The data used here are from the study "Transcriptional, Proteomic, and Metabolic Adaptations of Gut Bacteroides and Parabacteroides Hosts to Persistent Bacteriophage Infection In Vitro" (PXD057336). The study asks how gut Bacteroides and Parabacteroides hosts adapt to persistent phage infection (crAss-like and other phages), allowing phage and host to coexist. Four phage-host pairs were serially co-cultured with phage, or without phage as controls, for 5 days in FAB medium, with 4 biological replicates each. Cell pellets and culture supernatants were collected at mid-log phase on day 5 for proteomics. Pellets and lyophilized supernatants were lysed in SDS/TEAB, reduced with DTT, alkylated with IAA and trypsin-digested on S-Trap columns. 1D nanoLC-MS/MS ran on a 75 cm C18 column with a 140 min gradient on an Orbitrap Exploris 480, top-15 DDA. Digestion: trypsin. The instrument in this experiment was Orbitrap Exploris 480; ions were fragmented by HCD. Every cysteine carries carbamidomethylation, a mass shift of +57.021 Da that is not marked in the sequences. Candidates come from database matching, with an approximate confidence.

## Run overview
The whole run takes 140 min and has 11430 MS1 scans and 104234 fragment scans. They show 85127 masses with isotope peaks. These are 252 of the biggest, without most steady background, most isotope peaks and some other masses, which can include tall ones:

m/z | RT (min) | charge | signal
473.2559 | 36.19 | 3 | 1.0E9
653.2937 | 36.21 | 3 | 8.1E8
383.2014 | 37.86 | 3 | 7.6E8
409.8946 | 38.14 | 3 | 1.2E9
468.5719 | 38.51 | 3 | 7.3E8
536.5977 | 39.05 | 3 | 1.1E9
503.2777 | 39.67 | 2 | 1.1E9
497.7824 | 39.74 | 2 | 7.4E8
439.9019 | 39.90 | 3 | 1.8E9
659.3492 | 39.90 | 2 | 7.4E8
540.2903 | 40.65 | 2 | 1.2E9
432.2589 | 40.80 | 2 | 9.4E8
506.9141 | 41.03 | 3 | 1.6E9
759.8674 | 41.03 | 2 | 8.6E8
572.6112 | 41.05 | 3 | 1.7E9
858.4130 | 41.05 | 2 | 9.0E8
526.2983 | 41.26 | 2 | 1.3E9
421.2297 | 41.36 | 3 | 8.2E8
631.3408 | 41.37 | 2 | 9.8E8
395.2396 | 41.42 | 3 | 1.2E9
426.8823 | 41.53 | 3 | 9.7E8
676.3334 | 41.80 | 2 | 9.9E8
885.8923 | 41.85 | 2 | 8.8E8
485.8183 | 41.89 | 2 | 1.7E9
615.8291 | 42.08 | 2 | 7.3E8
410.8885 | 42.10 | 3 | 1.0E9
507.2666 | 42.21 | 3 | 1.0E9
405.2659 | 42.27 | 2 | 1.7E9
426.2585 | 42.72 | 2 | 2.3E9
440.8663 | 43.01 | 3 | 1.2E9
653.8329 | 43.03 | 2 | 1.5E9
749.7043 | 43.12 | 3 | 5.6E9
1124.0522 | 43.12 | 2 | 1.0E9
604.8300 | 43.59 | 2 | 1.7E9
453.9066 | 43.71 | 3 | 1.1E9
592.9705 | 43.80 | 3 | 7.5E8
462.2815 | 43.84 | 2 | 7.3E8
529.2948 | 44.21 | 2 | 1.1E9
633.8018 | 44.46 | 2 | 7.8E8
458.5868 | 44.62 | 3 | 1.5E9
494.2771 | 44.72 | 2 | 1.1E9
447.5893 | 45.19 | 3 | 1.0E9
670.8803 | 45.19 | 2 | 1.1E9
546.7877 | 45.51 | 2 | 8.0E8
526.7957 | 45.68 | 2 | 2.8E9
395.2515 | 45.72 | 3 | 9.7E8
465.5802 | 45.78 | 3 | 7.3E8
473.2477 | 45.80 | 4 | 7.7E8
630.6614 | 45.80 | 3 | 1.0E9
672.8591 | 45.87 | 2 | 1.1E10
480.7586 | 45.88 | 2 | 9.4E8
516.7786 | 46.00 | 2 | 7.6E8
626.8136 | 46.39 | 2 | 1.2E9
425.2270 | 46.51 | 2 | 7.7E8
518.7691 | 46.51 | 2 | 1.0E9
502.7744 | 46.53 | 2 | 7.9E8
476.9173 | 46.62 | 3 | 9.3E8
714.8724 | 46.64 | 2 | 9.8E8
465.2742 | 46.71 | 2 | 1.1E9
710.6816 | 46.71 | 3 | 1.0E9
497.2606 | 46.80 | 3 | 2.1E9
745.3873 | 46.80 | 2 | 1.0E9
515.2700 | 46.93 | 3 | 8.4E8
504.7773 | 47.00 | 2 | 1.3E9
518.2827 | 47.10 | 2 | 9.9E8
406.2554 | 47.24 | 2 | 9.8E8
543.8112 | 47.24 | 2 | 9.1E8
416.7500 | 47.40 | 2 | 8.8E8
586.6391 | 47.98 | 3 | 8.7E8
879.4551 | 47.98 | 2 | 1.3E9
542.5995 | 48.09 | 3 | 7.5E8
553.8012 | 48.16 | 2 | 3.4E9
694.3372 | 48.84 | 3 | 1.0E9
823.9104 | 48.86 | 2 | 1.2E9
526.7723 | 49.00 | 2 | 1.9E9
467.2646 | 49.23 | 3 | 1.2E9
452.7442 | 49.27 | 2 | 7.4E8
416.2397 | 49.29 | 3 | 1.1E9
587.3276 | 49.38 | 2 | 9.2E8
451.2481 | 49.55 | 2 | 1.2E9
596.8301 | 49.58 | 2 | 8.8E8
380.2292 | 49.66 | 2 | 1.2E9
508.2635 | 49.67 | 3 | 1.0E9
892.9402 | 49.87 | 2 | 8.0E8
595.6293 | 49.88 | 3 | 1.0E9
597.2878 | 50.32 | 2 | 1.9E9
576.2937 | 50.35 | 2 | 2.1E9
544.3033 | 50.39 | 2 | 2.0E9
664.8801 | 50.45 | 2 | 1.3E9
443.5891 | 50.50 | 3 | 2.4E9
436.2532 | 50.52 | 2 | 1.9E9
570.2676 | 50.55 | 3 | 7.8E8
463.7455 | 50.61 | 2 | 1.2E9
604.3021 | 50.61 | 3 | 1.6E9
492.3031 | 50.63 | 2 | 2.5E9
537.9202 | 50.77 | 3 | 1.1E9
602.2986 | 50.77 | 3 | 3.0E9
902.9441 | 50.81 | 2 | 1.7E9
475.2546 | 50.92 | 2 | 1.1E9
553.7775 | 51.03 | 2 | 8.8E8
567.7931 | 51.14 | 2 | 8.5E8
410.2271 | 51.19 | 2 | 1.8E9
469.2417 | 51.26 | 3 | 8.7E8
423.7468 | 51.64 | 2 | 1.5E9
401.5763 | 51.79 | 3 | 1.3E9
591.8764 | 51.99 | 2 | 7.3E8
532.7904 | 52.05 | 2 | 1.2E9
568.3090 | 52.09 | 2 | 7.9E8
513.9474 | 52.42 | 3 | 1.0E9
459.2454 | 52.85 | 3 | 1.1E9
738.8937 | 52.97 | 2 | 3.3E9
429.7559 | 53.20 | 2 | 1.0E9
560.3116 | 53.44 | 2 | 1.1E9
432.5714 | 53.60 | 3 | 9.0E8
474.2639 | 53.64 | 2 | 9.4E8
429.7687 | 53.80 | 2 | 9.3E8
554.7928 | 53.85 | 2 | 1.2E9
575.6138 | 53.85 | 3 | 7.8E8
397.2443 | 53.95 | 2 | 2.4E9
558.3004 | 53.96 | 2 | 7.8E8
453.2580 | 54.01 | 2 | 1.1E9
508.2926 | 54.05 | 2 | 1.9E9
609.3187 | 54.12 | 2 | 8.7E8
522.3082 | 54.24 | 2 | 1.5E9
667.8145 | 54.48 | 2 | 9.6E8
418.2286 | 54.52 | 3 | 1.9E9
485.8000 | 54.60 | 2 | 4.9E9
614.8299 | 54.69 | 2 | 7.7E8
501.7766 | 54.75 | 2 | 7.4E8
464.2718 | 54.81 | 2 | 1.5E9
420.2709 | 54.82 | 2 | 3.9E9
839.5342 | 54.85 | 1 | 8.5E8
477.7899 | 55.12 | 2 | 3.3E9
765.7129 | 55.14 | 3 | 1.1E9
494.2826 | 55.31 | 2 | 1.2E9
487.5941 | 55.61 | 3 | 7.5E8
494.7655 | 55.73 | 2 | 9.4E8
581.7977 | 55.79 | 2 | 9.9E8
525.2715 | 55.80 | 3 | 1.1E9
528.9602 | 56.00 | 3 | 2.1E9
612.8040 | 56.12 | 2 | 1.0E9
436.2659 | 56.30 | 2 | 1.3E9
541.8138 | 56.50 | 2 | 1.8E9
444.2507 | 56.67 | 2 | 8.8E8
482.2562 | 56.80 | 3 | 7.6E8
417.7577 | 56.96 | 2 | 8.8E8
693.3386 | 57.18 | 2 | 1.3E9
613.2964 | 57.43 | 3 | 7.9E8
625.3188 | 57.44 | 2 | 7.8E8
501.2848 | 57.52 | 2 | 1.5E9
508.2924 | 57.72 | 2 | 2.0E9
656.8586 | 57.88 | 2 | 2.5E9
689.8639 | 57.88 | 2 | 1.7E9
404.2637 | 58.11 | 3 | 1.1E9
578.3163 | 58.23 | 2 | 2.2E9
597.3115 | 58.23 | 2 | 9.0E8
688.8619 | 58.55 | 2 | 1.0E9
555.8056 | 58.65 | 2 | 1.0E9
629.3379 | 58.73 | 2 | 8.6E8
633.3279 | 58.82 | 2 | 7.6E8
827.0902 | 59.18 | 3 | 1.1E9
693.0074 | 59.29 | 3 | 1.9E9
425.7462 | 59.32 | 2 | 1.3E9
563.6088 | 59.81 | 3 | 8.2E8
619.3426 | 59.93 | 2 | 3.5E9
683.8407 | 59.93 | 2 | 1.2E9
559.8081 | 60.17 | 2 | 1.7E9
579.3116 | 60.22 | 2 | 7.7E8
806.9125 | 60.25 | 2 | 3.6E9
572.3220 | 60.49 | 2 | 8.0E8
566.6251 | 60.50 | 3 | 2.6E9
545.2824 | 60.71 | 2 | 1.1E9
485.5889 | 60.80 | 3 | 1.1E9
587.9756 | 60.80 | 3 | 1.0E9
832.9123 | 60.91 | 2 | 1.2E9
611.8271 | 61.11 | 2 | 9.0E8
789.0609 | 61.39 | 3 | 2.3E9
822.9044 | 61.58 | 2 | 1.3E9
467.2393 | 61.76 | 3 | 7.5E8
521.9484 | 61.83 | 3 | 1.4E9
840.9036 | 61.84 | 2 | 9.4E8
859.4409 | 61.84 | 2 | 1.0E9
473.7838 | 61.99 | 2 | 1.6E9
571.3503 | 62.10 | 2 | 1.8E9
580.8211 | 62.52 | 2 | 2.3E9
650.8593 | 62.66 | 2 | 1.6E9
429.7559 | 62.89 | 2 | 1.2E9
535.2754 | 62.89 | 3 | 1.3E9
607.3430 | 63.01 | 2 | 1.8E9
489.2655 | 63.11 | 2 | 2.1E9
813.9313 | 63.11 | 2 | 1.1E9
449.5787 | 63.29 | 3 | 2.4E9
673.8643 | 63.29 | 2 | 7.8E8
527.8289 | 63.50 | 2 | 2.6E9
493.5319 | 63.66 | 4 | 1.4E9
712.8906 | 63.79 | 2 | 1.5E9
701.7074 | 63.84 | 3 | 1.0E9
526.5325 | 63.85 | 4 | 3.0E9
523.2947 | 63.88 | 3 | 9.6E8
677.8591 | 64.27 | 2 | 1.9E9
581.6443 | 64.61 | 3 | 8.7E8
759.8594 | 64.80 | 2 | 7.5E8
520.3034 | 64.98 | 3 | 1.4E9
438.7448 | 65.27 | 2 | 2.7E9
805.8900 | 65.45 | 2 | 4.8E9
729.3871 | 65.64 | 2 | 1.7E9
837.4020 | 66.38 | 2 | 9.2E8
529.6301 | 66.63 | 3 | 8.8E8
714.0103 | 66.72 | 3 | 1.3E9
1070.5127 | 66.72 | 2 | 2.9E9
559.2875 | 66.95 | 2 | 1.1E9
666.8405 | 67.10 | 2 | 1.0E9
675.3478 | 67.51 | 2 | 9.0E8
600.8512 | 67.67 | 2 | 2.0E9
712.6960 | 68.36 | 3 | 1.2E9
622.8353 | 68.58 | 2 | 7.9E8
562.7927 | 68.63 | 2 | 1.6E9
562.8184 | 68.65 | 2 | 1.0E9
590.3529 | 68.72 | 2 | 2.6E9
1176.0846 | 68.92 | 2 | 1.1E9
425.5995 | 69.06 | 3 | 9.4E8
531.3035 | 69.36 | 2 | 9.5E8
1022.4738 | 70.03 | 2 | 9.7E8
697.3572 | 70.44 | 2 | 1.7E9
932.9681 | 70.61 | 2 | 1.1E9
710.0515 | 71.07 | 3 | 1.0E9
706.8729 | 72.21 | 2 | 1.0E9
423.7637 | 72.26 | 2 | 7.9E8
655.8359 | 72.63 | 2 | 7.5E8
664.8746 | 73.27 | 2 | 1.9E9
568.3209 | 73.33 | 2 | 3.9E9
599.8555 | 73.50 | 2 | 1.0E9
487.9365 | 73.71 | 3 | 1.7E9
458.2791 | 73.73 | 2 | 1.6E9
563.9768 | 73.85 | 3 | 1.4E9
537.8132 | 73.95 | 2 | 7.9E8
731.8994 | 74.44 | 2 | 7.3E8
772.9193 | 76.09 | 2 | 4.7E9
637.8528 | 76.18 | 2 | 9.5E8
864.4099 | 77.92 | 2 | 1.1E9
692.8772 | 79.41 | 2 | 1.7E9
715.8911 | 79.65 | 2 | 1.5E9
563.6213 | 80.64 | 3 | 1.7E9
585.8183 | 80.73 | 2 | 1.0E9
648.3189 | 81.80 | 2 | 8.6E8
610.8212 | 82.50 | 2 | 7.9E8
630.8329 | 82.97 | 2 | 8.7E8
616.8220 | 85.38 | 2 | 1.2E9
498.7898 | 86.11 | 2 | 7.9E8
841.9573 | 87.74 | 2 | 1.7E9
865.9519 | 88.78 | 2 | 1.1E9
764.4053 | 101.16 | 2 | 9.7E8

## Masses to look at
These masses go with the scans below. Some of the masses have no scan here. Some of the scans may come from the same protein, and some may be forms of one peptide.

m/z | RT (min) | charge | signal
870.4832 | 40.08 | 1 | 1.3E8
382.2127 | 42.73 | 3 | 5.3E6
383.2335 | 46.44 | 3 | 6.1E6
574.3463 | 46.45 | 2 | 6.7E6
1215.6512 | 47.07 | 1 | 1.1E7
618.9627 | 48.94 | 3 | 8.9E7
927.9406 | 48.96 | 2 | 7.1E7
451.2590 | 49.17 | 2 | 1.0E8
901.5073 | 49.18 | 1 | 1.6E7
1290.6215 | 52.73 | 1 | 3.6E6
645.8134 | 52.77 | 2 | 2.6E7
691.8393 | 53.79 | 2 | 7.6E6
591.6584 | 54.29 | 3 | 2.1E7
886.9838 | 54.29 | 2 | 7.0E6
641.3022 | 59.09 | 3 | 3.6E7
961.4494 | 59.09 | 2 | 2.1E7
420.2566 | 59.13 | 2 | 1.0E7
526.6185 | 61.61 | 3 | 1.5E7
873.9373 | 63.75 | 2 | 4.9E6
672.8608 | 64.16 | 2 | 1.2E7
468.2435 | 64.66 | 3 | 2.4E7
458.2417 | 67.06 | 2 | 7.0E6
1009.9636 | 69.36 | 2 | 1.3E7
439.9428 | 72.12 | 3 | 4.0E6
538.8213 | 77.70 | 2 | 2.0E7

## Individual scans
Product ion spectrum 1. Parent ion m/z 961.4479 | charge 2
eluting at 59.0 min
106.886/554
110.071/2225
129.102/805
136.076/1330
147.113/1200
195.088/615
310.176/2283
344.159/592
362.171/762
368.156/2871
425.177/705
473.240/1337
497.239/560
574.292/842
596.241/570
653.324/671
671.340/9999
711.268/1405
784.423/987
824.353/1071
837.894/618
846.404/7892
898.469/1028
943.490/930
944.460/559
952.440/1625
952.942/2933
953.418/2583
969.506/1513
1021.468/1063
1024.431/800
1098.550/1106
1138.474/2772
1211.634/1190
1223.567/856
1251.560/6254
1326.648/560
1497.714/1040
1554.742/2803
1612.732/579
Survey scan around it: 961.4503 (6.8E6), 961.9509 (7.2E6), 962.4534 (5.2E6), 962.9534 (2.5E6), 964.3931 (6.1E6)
Best candidate: TEHGGNDLEANIPTYYK
Chance of being right: 0.99
Identified fragments: 110.07: immonium H, 129.10: y1-H2O, 136.08: immonium Y, 147.11: y1, 195.09: internal HG, 310.18: y2, 344.16: internal PTY-H2O, 362.17: internal PTY, 368.16: b3, 425.18: b4, 473.24: y3, 574.29: y4, 596.24: b6, 653.32: y5-H2O, 671.34: y5, 711.27: b7, 784.42: y6, 824.35: b8, 837.89: y15-NH3^2+, 846.40: y15^2+, 898.47: y7, 952.44: precursor-H2O^2+, 952.94: precursor-NH3^2+, 969.51: y8, 1024.43: b10, 1098.55: y9, 1138.47: b11, 1211.63: y10, 1223.57: a12, 1251.56: b12, 1326.65: y11, 1497.71: y13, 1554.74: y14, 1612.73: b15

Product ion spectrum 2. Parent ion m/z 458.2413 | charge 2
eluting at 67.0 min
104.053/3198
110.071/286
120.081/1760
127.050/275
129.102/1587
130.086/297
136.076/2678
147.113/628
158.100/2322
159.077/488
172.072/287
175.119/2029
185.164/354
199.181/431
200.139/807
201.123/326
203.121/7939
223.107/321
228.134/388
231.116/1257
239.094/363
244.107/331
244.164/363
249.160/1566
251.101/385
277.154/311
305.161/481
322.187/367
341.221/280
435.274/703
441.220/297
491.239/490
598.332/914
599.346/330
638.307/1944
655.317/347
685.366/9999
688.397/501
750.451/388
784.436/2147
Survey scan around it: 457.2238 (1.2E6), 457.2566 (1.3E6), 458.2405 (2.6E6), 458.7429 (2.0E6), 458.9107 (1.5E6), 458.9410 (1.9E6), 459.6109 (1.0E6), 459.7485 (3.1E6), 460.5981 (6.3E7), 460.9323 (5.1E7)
Best candidate: MVSYLFR
Chance of being right: 0.99
Identified fragments: 104.05: immonium M, 120.08: immonium F, 136.08: immonium Y, 175.12: y1, 203.12: a2, 223.11: internal SY-CO, 231.12: b2, 249.16: internal YL-CO, 251.10: internal SY, 277.15: internal YL, 305.16: y2-NH3, 322.19: y2, 435.27: y3, 598.33: y4, 685.37: y5, 784.44: y6

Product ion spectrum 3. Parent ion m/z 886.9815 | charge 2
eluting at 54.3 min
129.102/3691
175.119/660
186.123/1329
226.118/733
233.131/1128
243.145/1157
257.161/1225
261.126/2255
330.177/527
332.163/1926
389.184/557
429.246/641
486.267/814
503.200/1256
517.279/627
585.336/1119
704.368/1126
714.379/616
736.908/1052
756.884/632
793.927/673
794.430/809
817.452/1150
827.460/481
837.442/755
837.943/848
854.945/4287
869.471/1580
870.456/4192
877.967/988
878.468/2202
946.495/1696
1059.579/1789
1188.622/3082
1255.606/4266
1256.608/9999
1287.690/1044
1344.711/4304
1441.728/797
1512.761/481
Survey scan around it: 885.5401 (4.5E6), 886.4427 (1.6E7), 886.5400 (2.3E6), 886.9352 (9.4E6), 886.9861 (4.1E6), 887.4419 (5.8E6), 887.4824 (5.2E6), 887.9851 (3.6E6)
Best candidate: VSNKGVELEINSTNIR
Chance of being right: 0.99
Identified fragments: 175.12: y1, 330.18: internal SNK, 429.25: b4, 486.27: b5, 585.34: b6, 704.37: y6, 714.38: b7, 736.91: y13^2+, 793.93: y14^2+, 794.43: y14^2+ isotope, 817.45: y7, 827.46: b8, 837.44: y15^2+, 837.94: y15^2+ isotope, 877.97: precursor-H2O^2+, 878.47: precursor-NH3^2+, 946.50: y8, 1059.58: y9, 1188.62: y10, 1287.69: y11, 1344.71: y12
Likely co-fragmented peptide: M(ox)LAGKPYFSVASGGGTGR, 2+, precursor 886.44. Ions: 261.13: b2, 332.16: b3, 389.18: b4, 517.28: b5, 1255.61: y13

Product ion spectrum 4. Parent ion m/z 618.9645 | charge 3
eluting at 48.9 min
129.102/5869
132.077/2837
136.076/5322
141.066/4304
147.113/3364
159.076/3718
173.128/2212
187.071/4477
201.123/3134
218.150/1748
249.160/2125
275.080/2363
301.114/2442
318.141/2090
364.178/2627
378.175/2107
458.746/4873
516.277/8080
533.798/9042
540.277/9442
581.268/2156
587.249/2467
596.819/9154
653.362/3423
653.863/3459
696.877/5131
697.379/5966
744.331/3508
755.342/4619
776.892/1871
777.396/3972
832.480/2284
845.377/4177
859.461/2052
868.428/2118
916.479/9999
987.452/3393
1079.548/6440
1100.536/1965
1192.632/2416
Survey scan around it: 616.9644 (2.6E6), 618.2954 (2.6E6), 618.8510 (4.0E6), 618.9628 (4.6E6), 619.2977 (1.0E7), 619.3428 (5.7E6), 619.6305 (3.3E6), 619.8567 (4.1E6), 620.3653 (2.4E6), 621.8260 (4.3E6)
Best candidate: NSDRNPALAATYDYQR
Chance of being right: 0.90
Identified fragments: 136.08: immonium Y, 378.18: b7^2+, 581.27: y4, 587.25: b5, 744.33: y5, 755.34: b7, 845.38: y6, 868.43: b8, 987.45: y8, 1100.54: y9

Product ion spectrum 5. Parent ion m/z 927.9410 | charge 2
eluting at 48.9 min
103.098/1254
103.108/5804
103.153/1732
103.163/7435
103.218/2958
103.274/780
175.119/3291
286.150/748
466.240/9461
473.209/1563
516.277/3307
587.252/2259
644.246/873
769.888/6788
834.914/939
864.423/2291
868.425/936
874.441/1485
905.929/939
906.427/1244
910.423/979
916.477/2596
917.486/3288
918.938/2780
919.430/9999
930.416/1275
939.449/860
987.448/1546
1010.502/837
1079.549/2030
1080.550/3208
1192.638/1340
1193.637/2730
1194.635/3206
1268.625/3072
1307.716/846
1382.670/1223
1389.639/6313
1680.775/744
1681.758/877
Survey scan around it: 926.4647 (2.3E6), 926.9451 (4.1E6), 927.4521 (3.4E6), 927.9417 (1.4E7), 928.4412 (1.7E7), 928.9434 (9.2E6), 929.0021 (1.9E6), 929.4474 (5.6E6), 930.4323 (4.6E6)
The same neutral mass as scan 4, at another charge and at about the same time. The peaks in common include that scan's b5, b8 and y8.
Best candidate: NSDRNPALAATYDYQR
Chance of being right: 0.99
Identified fragments: 175.12: y1, 286.15: y2-NH3, 466.24: y3, 473.21: b4, 587.25: b5, 769.89: y13^2+, 868.43: b8, 918.94: precursor-H2O^2+, 919.43: precursor-NH3^2+, 987.45: y8, 1010.50: b10, 1268.63: y11, 1382.67: y12, 1389.64: b13

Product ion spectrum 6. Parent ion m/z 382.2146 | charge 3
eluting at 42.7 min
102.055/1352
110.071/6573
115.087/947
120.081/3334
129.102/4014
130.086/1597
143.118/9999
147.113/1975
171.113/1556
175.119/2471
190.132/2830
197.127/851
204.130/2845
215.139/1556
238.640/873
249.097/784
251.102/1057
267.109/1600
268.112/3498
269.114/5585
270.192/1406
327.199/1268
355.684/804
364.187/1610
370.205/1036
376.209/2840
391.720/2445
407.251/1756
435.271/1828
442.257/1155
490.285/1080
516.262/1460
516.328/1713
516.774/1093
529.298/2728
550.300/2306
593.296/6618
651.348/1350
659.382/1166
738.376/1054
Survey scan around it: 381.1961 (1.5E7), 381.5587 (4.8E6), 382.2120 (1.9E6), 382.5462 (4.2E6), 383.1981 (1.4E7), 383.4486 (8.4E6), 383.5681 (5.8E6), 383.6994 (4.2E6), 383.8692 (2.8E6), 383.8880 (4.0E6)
Best candidate: RLHSTDFIR
Chance of being right: 0.90
Identified fragments: 110.07: immonium H, 120.08: immonium F, 175.12: y1, 204.13: b3^2+, 238.64: b4-H2O^2+, 270.19: b2, 355.68: b6^2+, 376.21: precursor-H2O^3+, 407.25: b3, 435.27: y3, 550.30: y4, 651.35: y5, 738.38: y6

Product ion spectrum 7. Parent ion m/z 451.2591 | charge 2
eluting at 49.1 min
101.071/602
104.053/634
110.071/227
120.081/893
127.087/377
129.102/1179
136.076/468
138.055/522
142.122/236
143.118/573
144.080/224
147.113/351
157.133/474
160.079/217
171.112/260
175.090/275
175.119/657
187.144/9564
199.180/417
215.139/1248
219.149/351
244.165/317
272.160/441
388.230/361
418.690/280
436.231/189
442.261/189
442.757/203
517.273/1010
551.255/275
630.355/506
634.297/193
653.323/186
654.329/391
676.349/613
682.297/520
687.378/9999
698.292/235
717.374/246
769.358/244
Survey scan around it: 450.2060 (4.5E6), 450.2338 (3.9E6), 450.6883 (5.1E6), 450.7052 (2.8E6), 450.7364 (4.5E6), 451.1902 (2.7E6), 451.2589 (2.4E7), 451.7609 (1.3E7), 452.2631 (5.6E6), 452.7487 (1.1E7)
Best candidate: TIGIENVR
Chance of being right: 0.99
Identified fragments: 143.12: internal IG-CO, 171.11: internal IG, 175.12: y1, 187.14: a2, 215.14: b2, 244.17: a3, 272.16: b3, 388.23: y3, 517.27: y4, 630.36: y5, 687.38: y6

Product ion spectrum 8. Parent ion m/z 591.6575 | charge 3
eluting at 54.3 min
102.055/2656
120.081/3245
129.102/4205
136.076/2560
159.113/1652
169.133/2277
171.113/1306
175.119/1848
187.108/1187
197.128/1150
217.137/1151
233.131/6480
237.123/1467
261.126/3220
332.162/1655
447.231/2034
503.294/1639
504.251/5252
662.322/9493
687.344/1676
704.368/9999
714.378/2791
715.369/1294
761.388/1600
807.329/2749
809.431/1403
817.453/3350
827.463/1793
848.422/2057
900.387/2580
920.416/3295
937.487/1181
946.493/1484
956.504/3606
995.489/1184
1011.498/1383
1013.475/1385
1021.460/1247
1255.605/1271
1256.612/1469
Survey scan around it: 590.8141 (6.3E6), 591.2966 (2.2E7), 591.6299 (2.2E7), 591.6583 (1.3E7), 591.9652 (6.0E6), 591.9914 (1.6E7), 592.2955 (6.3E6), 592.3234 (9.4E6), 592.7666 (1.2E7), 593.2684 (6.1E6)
Same neutral mass as scan 3, in a different charge state and at about the same time. Shared peaks include that scan's b7, b8, y1, y6, y7 and y8.
Best candidate: VSNKGVELEINSTNIR
Chance of being right: 0.90
Identified fragments: 102.06: immonium E, 159.11: a2, 175.12: y1, 187.11: b2, 503.29: y4, 687.34: y6-NH3, 704.37: y6, 714.38: b7, 817.45: y7, 827.46: b8, 946.49: y8, 956.50: b9
Likely co-fragmented peptide: M(ox)LAGKPYFSVASGGGTGR, 3+, precursor 591.30. Ions: 261.13: b2, 332.16: b3, 447.23: y5, 504.25: y6, 662.32: y8, 761.39: y9, 848.42: y10, 995.49: y11, 1011.50: b9, 1255.61: y13

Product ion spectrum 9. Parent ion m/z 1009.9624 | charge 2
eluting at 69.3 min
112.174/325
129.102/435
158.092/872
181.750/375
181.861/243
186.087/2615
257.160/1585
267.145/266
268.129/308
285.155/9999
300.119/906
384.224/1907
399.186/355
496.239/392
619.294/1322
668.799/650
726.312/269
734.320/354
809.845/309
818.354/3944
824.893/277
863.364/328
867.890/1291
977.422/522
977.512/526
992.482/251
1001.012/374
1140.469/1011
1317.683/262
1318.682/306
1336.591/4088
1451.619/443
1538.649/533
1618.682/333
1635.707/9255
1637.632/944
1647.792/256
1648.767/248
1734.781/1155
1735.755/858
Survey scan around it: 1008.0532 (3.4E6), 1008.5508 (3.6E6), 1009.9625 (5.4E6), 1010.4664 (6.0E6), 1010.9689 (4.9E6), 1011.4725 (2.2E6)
Best candidate: NAVVPSDPVYNEDGSWNR
Chance of being right: 0.99
Identified fragments: 158.09: a2, 186.09: b2, 257.16: a3, 267.15: b3-H2O, 268.13: b3-NH3, 285.16: b3, 300.12: internal PSD, 384.22: b4, 399.19: internal VPSD, 496.24: internal PSDPV, 619.29: y5, 668.80: y11^2+, 726.31: y12^2+, 734.32: y6, 809.85: y14-NH3^2+, 818.35: y14^2+, 863.36: y7, 867.89: y15^2+, 1140.47: y9, 1336.59: y11, 1451.62: y12, 1538.65: y13, 1618.68: y14-NH3, 1635.71: y14, 1734.78: y15

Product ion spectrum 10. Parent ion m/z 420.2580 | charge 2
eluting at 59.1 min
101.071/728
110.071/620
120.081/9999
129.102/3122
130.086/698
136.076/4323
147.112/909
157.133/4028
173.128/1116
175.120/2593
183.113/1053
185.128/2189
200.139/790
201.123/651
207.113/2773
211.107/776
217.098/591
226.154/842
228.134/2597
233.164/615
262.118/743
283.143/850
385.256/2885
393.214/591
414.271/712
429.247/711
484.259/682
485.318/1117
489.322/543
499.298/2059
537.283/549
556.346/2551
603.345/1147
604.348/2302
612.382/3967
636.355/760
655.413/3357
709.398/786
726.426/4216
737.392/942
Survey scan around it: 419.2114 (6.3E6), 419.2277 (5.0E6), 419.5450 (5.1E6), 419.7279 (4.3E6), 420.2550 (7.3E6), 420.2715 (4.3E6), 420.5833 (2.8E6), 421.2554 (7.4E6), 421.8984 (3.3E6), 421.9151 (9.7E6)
Best candidate: INLNPLR
Chance of being right: 0.99
Identified fragments: 175.12: y1, 200.14: a2, 211.11: b2-NH3, 228.13: b2, 385.26: y3, 499.30: y4, 612.38: y5, 709.40: y6-NH3, 726.43: y6

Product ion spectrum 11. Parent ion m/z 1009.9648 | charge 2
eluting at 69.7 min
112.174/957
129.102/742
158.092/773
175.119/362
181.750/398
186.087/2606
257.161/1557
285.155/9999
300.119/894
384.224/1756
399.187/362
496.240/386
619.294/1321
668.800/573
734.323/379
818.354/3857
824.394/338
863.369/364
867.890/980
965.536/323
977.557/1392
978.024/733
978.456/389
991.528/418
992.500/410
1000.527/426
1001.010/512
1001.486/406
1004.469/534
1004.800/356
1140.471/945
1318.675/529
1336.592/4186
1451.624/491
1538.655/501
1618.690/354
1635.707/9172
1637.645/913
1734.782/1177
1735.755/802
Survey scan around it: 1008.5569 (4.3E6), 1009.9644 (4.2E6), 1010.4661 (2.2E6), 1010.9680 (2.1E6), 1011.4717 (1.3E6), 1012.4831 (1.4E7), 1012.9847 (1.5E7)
The same precursor as scan 9 and at about the same time. Shared peaks include that scan's y11, y11^2+, y12, y13, y14, y14^2+, y15 and y15^2+.
Best candidate: NAVVPSDPVYNEDGSWNR
Chance of being right: 0.99
Identified fragments: 158.09: a2, 175.12: y1, 186.09: b2, 257.16: a3, 285.16: b3, 300.12: internal PSD, 384.22: b4, 399.19: internal VPSD, 496.24: internal PSDPV, 619.29: y5, 668.80: y11^2+, 734.32: y6, 818.35: y14^2+, 863.37: y7, 867.89: y15^2+, 1140.47: y9, 1336.59: y11, 1451.62: y12, 1538.66: y13, 1618.69: y14-NH3, 1635.71: y14, 1734.78: y15

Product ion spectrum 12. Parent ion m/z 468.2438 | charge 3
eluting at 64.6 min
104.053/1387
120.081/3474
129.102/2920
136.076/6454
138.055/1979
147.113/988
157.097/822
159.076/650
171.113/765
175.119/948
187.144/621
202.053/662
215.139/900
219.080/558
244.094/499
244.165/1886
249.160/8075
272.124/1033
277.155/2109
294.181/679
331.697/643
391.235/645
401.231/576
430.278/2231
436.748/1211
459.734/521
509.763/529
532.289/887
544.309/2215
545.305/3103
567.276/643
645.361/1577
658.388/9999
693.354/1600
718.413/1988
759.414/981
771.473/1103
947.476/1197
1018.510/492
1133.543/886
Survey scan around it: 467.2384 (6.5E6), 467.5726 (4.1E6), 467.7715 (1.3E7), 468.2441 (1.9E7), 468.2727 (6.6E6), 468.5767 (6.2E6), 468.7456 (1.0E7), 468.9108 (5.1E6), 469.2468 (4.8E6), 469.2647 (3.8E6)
Best candidate: IGVDAGMNLTHFK
Chance of being right: 0.99
Identified fragments: 104.05: immonium M, 120.08: immonium F, 129.10: y1-H2O, 147.11: y1, 171.11: b2, 244.09: internal DAG, 272.12: internal GVD, 277.16: y2-NH3, 294.18: y2, 509.76: y9^2+, 532.29: y4, 567.28: y10^2+, 759.41: y6, 947.48: y8, 1018.51: y9, 1133.54: y10
Likely co-fragmented peptide: YIIDAAIR, 2+, precursor 467.77. Ions: 175.12: y1, 430.28: y4, 545.31: y5, 658.39: y6, 771.47: y7

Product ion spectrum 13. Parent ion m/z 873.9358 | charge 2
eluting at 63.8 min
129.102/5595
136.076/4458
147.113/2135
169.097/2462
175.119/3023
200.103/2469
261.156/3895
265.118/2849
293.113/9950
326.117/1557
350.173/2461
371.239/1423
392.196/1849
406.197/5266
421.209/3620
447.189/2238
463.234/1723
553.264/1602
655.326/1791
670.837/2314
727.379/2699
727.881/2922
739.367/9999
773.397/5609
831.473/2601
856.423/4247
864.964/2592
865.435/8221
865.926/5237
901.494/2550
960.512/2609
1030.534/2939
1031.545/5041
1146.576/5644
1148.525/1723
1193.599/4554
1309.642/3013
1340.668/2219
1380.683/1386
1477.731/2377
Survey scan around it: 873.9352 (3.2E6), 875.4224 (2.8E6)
Best candidate: YELFYEKPNVAMNK isolated at M+1
Chance of being right: 0.99
Identified fragments: 129.10: y1-H2O, 136.08: immonium Y, 147.11: y1, 261.16: y2, 265.12: a2, 293.11: b2, 392.20: y3, 406.20: b3, 421.21: internal YEK, 463.23: y4, 553.26: b4, 670.84: y11^2+, 727.38: y12^2+, 727.88: y12^2+ isotope, 773.40: y7, 901.49: y8, 1030.53: y9, 1031.55: y9 isotope, 1193.60: y10, 1340.67: y11

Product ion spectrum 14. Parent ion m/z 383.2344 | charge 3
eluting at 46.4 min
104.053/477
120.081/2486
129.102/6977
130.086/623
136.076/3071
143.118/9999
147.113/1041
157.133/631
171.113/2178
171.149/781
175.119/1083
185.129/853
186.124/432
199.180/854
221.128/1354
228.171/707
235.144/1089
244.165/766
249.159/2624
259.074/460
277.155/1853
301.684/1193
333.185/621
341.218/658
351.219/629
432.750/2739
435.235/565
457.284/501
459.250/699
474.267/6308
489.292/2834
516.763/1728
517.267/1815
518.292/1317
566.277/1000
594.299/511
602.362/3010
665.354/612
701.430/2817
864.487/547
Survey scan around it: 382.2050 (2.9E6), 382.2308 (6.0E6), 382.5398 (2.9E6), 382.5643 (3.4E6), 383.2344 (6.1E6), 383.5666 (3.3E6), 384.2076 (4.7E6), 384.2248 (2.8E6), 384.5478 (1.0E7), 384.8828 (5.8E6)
Best candidate: GILYVKPTTR
Chance of being right: 0.99
Identified fragments: 136.08: immonium Y, 143.12: a2, 171.11: b2, 175.12: y1, 228.17: internal VK, 249.16: internal LY-CO, 277.16: internal LY, 301.68: y5^2+, 351.22: y6^2+, 432.75: y7^2+, 474.27: y4, 489.29: y8^2+, 602.36: y5, 701.43: y6, 864.49: y7

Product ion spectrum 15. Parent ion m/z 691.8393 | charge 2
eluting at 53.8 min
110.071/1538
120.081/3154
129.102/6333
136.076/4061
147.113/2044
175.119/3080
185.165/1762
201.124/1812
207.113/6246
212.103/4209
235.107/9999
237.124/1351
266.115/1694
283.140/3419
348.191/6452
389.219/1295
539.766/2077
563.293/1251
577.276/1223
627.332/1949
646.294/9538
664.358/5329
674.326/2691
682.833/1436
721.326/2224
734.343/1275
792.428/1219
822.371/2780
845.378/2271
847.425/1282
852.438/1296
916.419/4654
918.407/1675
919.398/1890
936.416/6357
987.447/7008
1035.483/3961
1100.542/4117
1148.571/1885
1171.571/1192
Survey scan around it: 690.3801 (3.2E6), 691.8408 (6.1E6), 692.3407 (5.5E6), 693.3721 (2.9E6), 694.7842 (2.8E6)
Compared with scan 4, the neutral mass is about 472.21 Da lighter. The peaks in common include that scan's y6, y8 and y9. Moved by the same mass: that scan's b7 to 283.14 (b3 here).
Best candidate: NPALAATYDYQR
Chance of being right: 0.99
Identified fragments: 136.08: immonium Y, 175.12: y1, 212.10: b2, 266.12: b3-NH3, 283.14: b3, 682.83: precursor-H2O^2+, 845.38: y6, 916.42: y7, 987.45: y8, 1100.54: y9, 1171.57: y10

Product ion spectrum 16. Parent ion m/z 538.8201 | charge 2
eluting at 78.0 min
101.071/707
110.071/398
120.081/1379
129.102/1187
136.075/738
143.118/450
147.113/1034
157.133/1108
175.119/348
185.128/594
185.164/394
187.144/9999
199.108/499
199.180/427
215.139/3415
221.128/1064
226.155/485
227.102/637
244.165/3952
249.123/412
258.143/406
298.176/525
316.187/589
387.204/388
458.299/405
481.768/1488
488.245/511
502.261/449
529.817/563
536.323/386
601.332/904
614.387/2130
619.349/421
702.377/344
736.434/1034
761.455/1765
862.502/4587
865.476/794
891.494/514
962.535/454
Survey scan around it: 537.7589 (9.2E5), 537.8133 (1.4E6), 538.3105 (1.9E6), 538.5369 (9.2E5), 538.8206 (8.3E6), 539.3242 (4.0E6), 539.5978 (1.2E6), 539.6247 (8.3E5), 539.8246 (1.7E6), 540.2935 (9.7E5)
Best candidate: TLTFGVTIPK
Chance of being right: 0.99
Identified fragments: 120.08: immonium F, 129.10: y1-H2O, 147.11: y1, 187.14: a2, 215.14: b2, 221.13: internal TF-CO, 226.16: y2-H2O, 244.17: y2, 249.12: internal TF, 258.14: internal GVT, 298.18: b3-H2O, 316.19: b3, 458.30: y4, 502.26: b5-H2O, 529.82: precursor-H2O^2+, 601.33: b6-H2O, 614.39: y6, 619.35: b6, 702.38: b7-H2O, 761.46: y7, 862.50: y8

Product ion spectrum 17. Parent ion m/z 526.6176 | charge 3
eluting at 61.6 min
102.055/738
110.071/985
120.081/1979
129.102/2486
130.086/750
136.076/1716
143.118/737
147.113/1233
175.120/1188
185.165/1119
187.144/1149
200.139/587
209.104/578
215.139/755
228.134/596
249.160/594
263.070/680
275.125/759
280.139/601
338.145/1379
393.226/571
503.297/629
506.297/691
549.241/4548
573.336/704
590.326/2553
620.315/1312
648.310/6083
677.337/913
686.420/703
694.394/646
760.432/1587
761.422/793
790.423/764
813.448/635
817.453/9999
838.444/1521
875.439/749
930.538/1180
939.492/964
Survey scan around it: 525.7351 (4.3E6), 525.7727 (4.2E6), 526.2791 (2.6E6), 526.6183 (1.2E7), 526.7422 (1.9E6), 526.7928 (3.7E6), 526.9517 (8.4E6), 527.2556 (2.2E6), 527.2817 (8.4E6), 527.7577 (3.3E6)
Best candidate: HAEPNVIGGLSNTLR
Chance of being right: 0.99
Identified fragments: 102.06: immonium E, 110.07: immonium H, 175.12: y1, 187.14: internal TL-CO, 209.10: b2, 215.14: internal TL, 228.13: internal IGG, 275.13: b5^2+, 338.15: b3, 503.30: y4, 506.30: y10-H2O^2+, 549.24: b5, 590.33: y5, 620.32: a6, 648.31: b6, 760.43: y7, 817.45: y8, 875.44: b9, 930.54: y9
Likely co-fragmented peptide: AAHLPEQM(ox)IQNIAK, 3+, precursor 527.28. Ions: 147.11: y1, 280.14: b3, 393.23: b4, 573.34: y5, 686.42: y6

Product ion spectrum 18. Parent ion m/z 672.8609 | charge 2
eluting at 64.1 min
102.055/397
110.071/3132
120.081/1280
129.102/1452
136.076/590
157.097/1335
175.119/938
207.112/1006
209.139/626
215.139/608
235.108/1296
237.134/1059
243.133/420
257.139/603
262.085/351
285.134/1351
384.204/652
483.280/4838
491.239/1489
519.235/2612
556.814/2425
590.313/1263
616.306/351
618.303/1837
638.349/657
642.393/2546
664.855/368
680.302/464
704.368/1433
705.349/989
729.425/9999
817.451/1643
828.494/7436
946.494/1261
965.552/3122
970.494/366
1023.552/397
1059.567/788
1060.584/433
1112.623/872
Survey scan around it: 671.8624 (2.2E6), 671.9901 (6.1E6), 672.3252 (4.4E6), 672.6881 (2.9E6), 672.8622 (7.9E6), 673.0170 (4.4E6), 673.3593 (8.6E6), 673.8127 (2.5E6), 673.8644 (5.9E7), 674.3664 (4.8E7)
Against scan 3, the neutral mass is about 428.24 Da lighter. Shared peaks include that scan's y1, y6, y7 and y8. Shifted by that mass: that scan's b6 to 157.10 (b2 here).
Best candidate: GVELEINSTNIR
Chance of being right: 0.90
Identified fragments: 102.06: immonium E, 129.10: a2, 157.10: b2, 175.12: y1, 704.37: y6, 817.45: y7, 946.49: y8

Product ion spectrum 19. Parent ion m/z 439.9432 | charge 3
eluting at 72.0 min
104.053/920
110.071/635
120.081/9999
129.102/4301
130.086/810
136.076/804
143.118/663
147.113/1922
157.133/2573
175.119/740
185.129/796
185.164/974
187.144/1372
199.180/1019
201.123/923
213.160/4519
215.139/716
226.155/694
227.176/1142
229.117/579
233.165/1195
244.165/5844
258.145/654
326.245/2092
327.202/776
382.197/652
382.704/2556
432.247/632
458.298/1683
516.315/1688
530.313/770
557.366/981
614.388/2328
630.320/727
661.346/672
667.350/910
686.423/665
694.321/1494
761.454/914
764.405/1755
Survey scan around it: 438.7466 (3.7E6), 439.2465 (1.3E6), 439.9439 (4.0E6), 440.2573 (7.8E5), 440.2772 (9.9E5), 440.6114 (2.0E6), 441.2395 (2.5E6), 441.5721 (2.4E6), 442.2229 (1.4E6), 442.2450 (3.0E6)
Relative to scan 16, this peptide measures about 241.18 Da heavier. Shared peaks include scan 16's y1, y2, y4 and y6. Shifted by that mass: scan 16's b3 to 557.37 (b5 here).
Best candidate: LKTLTFGVTIPK
Chance of being right: 0.99
Identified fragments: 120.08: immonium F, 129.10: y1-H2O, 130.09: y1-NH3, 147.11: y1, 226.16: y2-H2O, 244.17: y2, 258.15: internal GVT, 458.30: y4, 530.31: y10-NH3^2+, 557.37: b5, 614.39: y6, 686.42: b6-H2O, 761.45: b7

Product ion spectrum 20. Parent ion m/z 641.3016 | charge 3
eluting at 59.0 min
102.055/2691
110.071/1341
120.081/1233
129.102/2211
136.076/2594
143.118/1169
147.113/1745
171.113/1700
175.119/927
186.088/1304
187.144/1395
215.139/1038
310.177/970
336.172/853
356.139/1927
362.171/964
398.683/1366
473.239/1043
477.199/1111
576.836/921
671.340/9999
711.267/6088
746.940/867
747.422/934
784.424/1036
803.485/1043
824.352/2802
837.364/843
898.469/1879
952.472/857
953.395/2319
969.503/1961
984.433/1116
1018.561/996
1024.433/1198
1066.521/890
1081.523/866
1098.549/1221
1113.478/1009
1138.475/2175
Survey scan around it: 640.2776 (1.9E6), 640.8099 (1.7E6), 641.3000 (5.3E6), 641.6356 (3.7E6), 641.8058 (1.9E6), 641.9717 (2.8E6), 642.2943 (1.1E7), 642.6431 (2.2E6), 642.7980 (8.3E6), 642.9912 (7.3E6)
Same neutral mass as scan 1, in a different charge state and at about the same time. Shared peaks include that scan's y1, y2, y3, y5, y6, y7, y8 and y9.
Best candidate: TEHGGNDLEANIPTYYK
Chance of being right: 0.99
Identified fragments: 102.06: immonium E, 110.07: immonium H, 129.10: y1-H2O, 136.08: immonium Y, 147.11: y1, 186.09: internal AN, 310.18: y2, 336.17: y5^2+, 356.14: b7^2+, 362.17: internal PTY, 473.24: y3, 477.20: b9^2+, 671.34: y5, 711.27: b7, 784.42: y6, 824.35: b8, 898.47: y7, 952.47: y8-NH3, 953.40: b9, 969.50: y8, 1024.43: b10, 1081.52: y9-NH3, 1098.55: y9, 1138.48: b11

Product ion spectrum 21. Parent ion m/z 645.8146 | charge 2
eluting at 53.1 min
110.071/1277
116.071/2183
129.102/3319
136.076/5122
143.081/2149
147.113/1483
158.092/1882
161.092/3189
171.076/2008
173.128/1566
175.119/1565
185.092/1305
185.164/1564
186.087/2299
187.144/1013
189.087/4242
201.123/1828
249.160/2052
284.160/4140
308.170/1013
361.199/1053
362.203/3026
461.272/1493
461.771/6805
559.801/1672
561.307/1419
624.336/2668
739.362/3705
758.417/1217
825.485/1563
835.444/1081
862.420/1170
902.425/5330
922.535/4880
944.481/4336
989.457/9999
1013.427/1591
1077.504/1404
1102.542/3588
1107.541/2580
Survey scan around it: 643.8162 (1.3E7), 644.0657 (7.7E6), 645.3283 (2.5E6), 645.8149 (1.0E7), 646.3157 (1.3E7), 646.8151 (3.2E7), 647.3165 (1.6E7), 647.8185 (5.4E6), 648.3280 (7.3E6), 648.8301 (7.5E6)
Best candidate: STLSYDYVNTK
Chance of being right: 0.99
Identified fragments: 129.10: y1-H2O, 136.08: immonium Y, 147.11: y1, 161.09: a2, 171.08: b2-H2O, 173.13: internal LS-CO, 189.09: b2, 201.12: internal LS, 284.16: b3-H2O, 362.20: y3, 461.27: y4, 624.34: y5, 739.36: y6, 902.43: y7, 989.46: y8, 1102.54: y9

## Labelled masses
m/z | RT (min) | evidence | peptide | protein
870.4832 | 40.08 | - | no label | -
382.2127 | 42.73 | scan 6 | RLHSTDFIR | SusC/RagA family TonB-linked outer membrane protein (A0AB37MCA4)
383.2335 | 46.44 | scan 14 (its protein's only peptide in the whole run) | GILYVKPTTR | Uncharacterized protein (A0A174RE93) (rests on one peptide)
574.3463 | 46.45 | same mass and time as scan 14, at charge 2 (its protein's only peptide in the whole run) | GILYVKPTTR | Uncharacterized protein (A0A174RE93) (rests on one peptide)
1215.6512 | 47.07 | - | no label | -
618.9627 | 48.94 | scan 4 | NSDRNPALAATYDYQR | SusC/RagA family TonB-linked outer membrane protein (A0AB37MCA4)
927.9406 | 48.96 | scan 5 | NSDRNPALAATYDYQR | SusC/RagA family TonB-linked outer membrane protein (A0AB37MCA4)
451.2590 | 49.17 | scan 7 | TIGIENVR | SusC/RagA family TonB-linked outer membrane protein (A0AB37MCA4)
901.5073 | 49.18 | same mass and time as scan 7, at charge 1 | TIGIENVR | SusC/RagA family TonB-linked outer membrane protein (A0AB37MCA4)
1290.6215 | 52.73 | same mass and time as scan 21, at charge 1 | STLSYDYVNTK | SusC/RagA family TonB-linked outer membrane protein (A0AB37MCA4)
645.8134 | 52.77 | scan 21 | STLSYDYVNTK | SusC/RagA family TonB-linked outer membrane protein (A0AB37MCA4)
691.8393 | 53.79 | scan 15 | NPALAATYDYQR | SusC/RagA family TonB-linked outer membrane protein (A0AB37MCA4)
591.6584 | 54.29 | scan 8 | VSNKGVELEINSTNIR | SusC/RagA family TonB-linked outer membrane protein (A0AB37MCA4)
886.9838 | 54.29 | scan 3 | VSNKGVELEINSTNIR | SusC/RagA family TonB-linked outer membrane protein (A0AB37MCA4)
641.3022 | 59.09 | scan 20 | TEHGGNDLEANIPTYYK | SusC/RagA family TonB-linked outer membrane protein (A0AB37MCA4)
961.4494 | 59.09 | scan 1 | TEHGGNDLEANIPTYYK | SusC/RagA family TonB-linked outer membrane protein (A0AB37MCA4)
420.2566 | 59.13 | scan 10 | INLNPLR | PorT family protein (A0A415MXF6)
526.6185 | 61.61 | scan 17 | HAEPNVIGGLSNTLR | SusC/RagA family TonB-linked outer membrane protein (A0AB37MCA4)
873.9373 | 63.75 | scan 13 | YELFYEKPNVAMNK isolated at M+1 | SusC/RagA family TonB-linked outer membrane protein (A0AB37MCA4)
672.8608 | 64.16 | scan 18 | GVELEINSTNIR | SusC/RagA family TonB-linked outer membrane protein (A0AB37MCA4)
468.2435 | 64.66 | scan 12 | IGVDAGMNLTHFK | PorT family protein (A0A415MXF6)
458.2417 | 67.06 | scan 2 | MVSYLFR | SusC/RagA family TonB-linked outer membrane protein (A0AB37MCA4)
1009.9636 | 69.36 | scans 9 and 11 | NAVVPSDPVYNEDGSWNR | SusC/RagA family TonB-linked outer membrane protein (A0AB37MCA4)
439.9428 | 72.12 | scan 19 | LKTLTFGVTIPK | SusC/RagA family TonB-linked outer membrane protein (A0AB37MCA4)
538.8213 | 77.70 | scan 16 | TLTFGVTIPK | SusC/RagA family TonB-linked outer membrane protein (A0AB37MCA4)

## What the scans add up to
- Scans 1, 2, 3, 4, 5, 6, 7, 8, 9, 11, 13, 15, 16, 17, 18, 19, 20 and 21: 14 peptides of SusC/RagA family TonB-linked outer membrane protein (DWZ32_04840, A0AB37MCA4, Bacteroides intestinalis). These scans cover residues 516-533, 538-553, 577-587, 683-689, 847-862, 954-968, 994-1010, 1022-1035, 1041-1061 and 1066-1073 of its 1118 residues.
- Scans 10 and 12: 2 peptides of PorT family protein (DWZ95_21535, A0A415MXF6, Bacteroides intestinalis). These scans cover residues 24-36 and 175-181 of its 231 residues.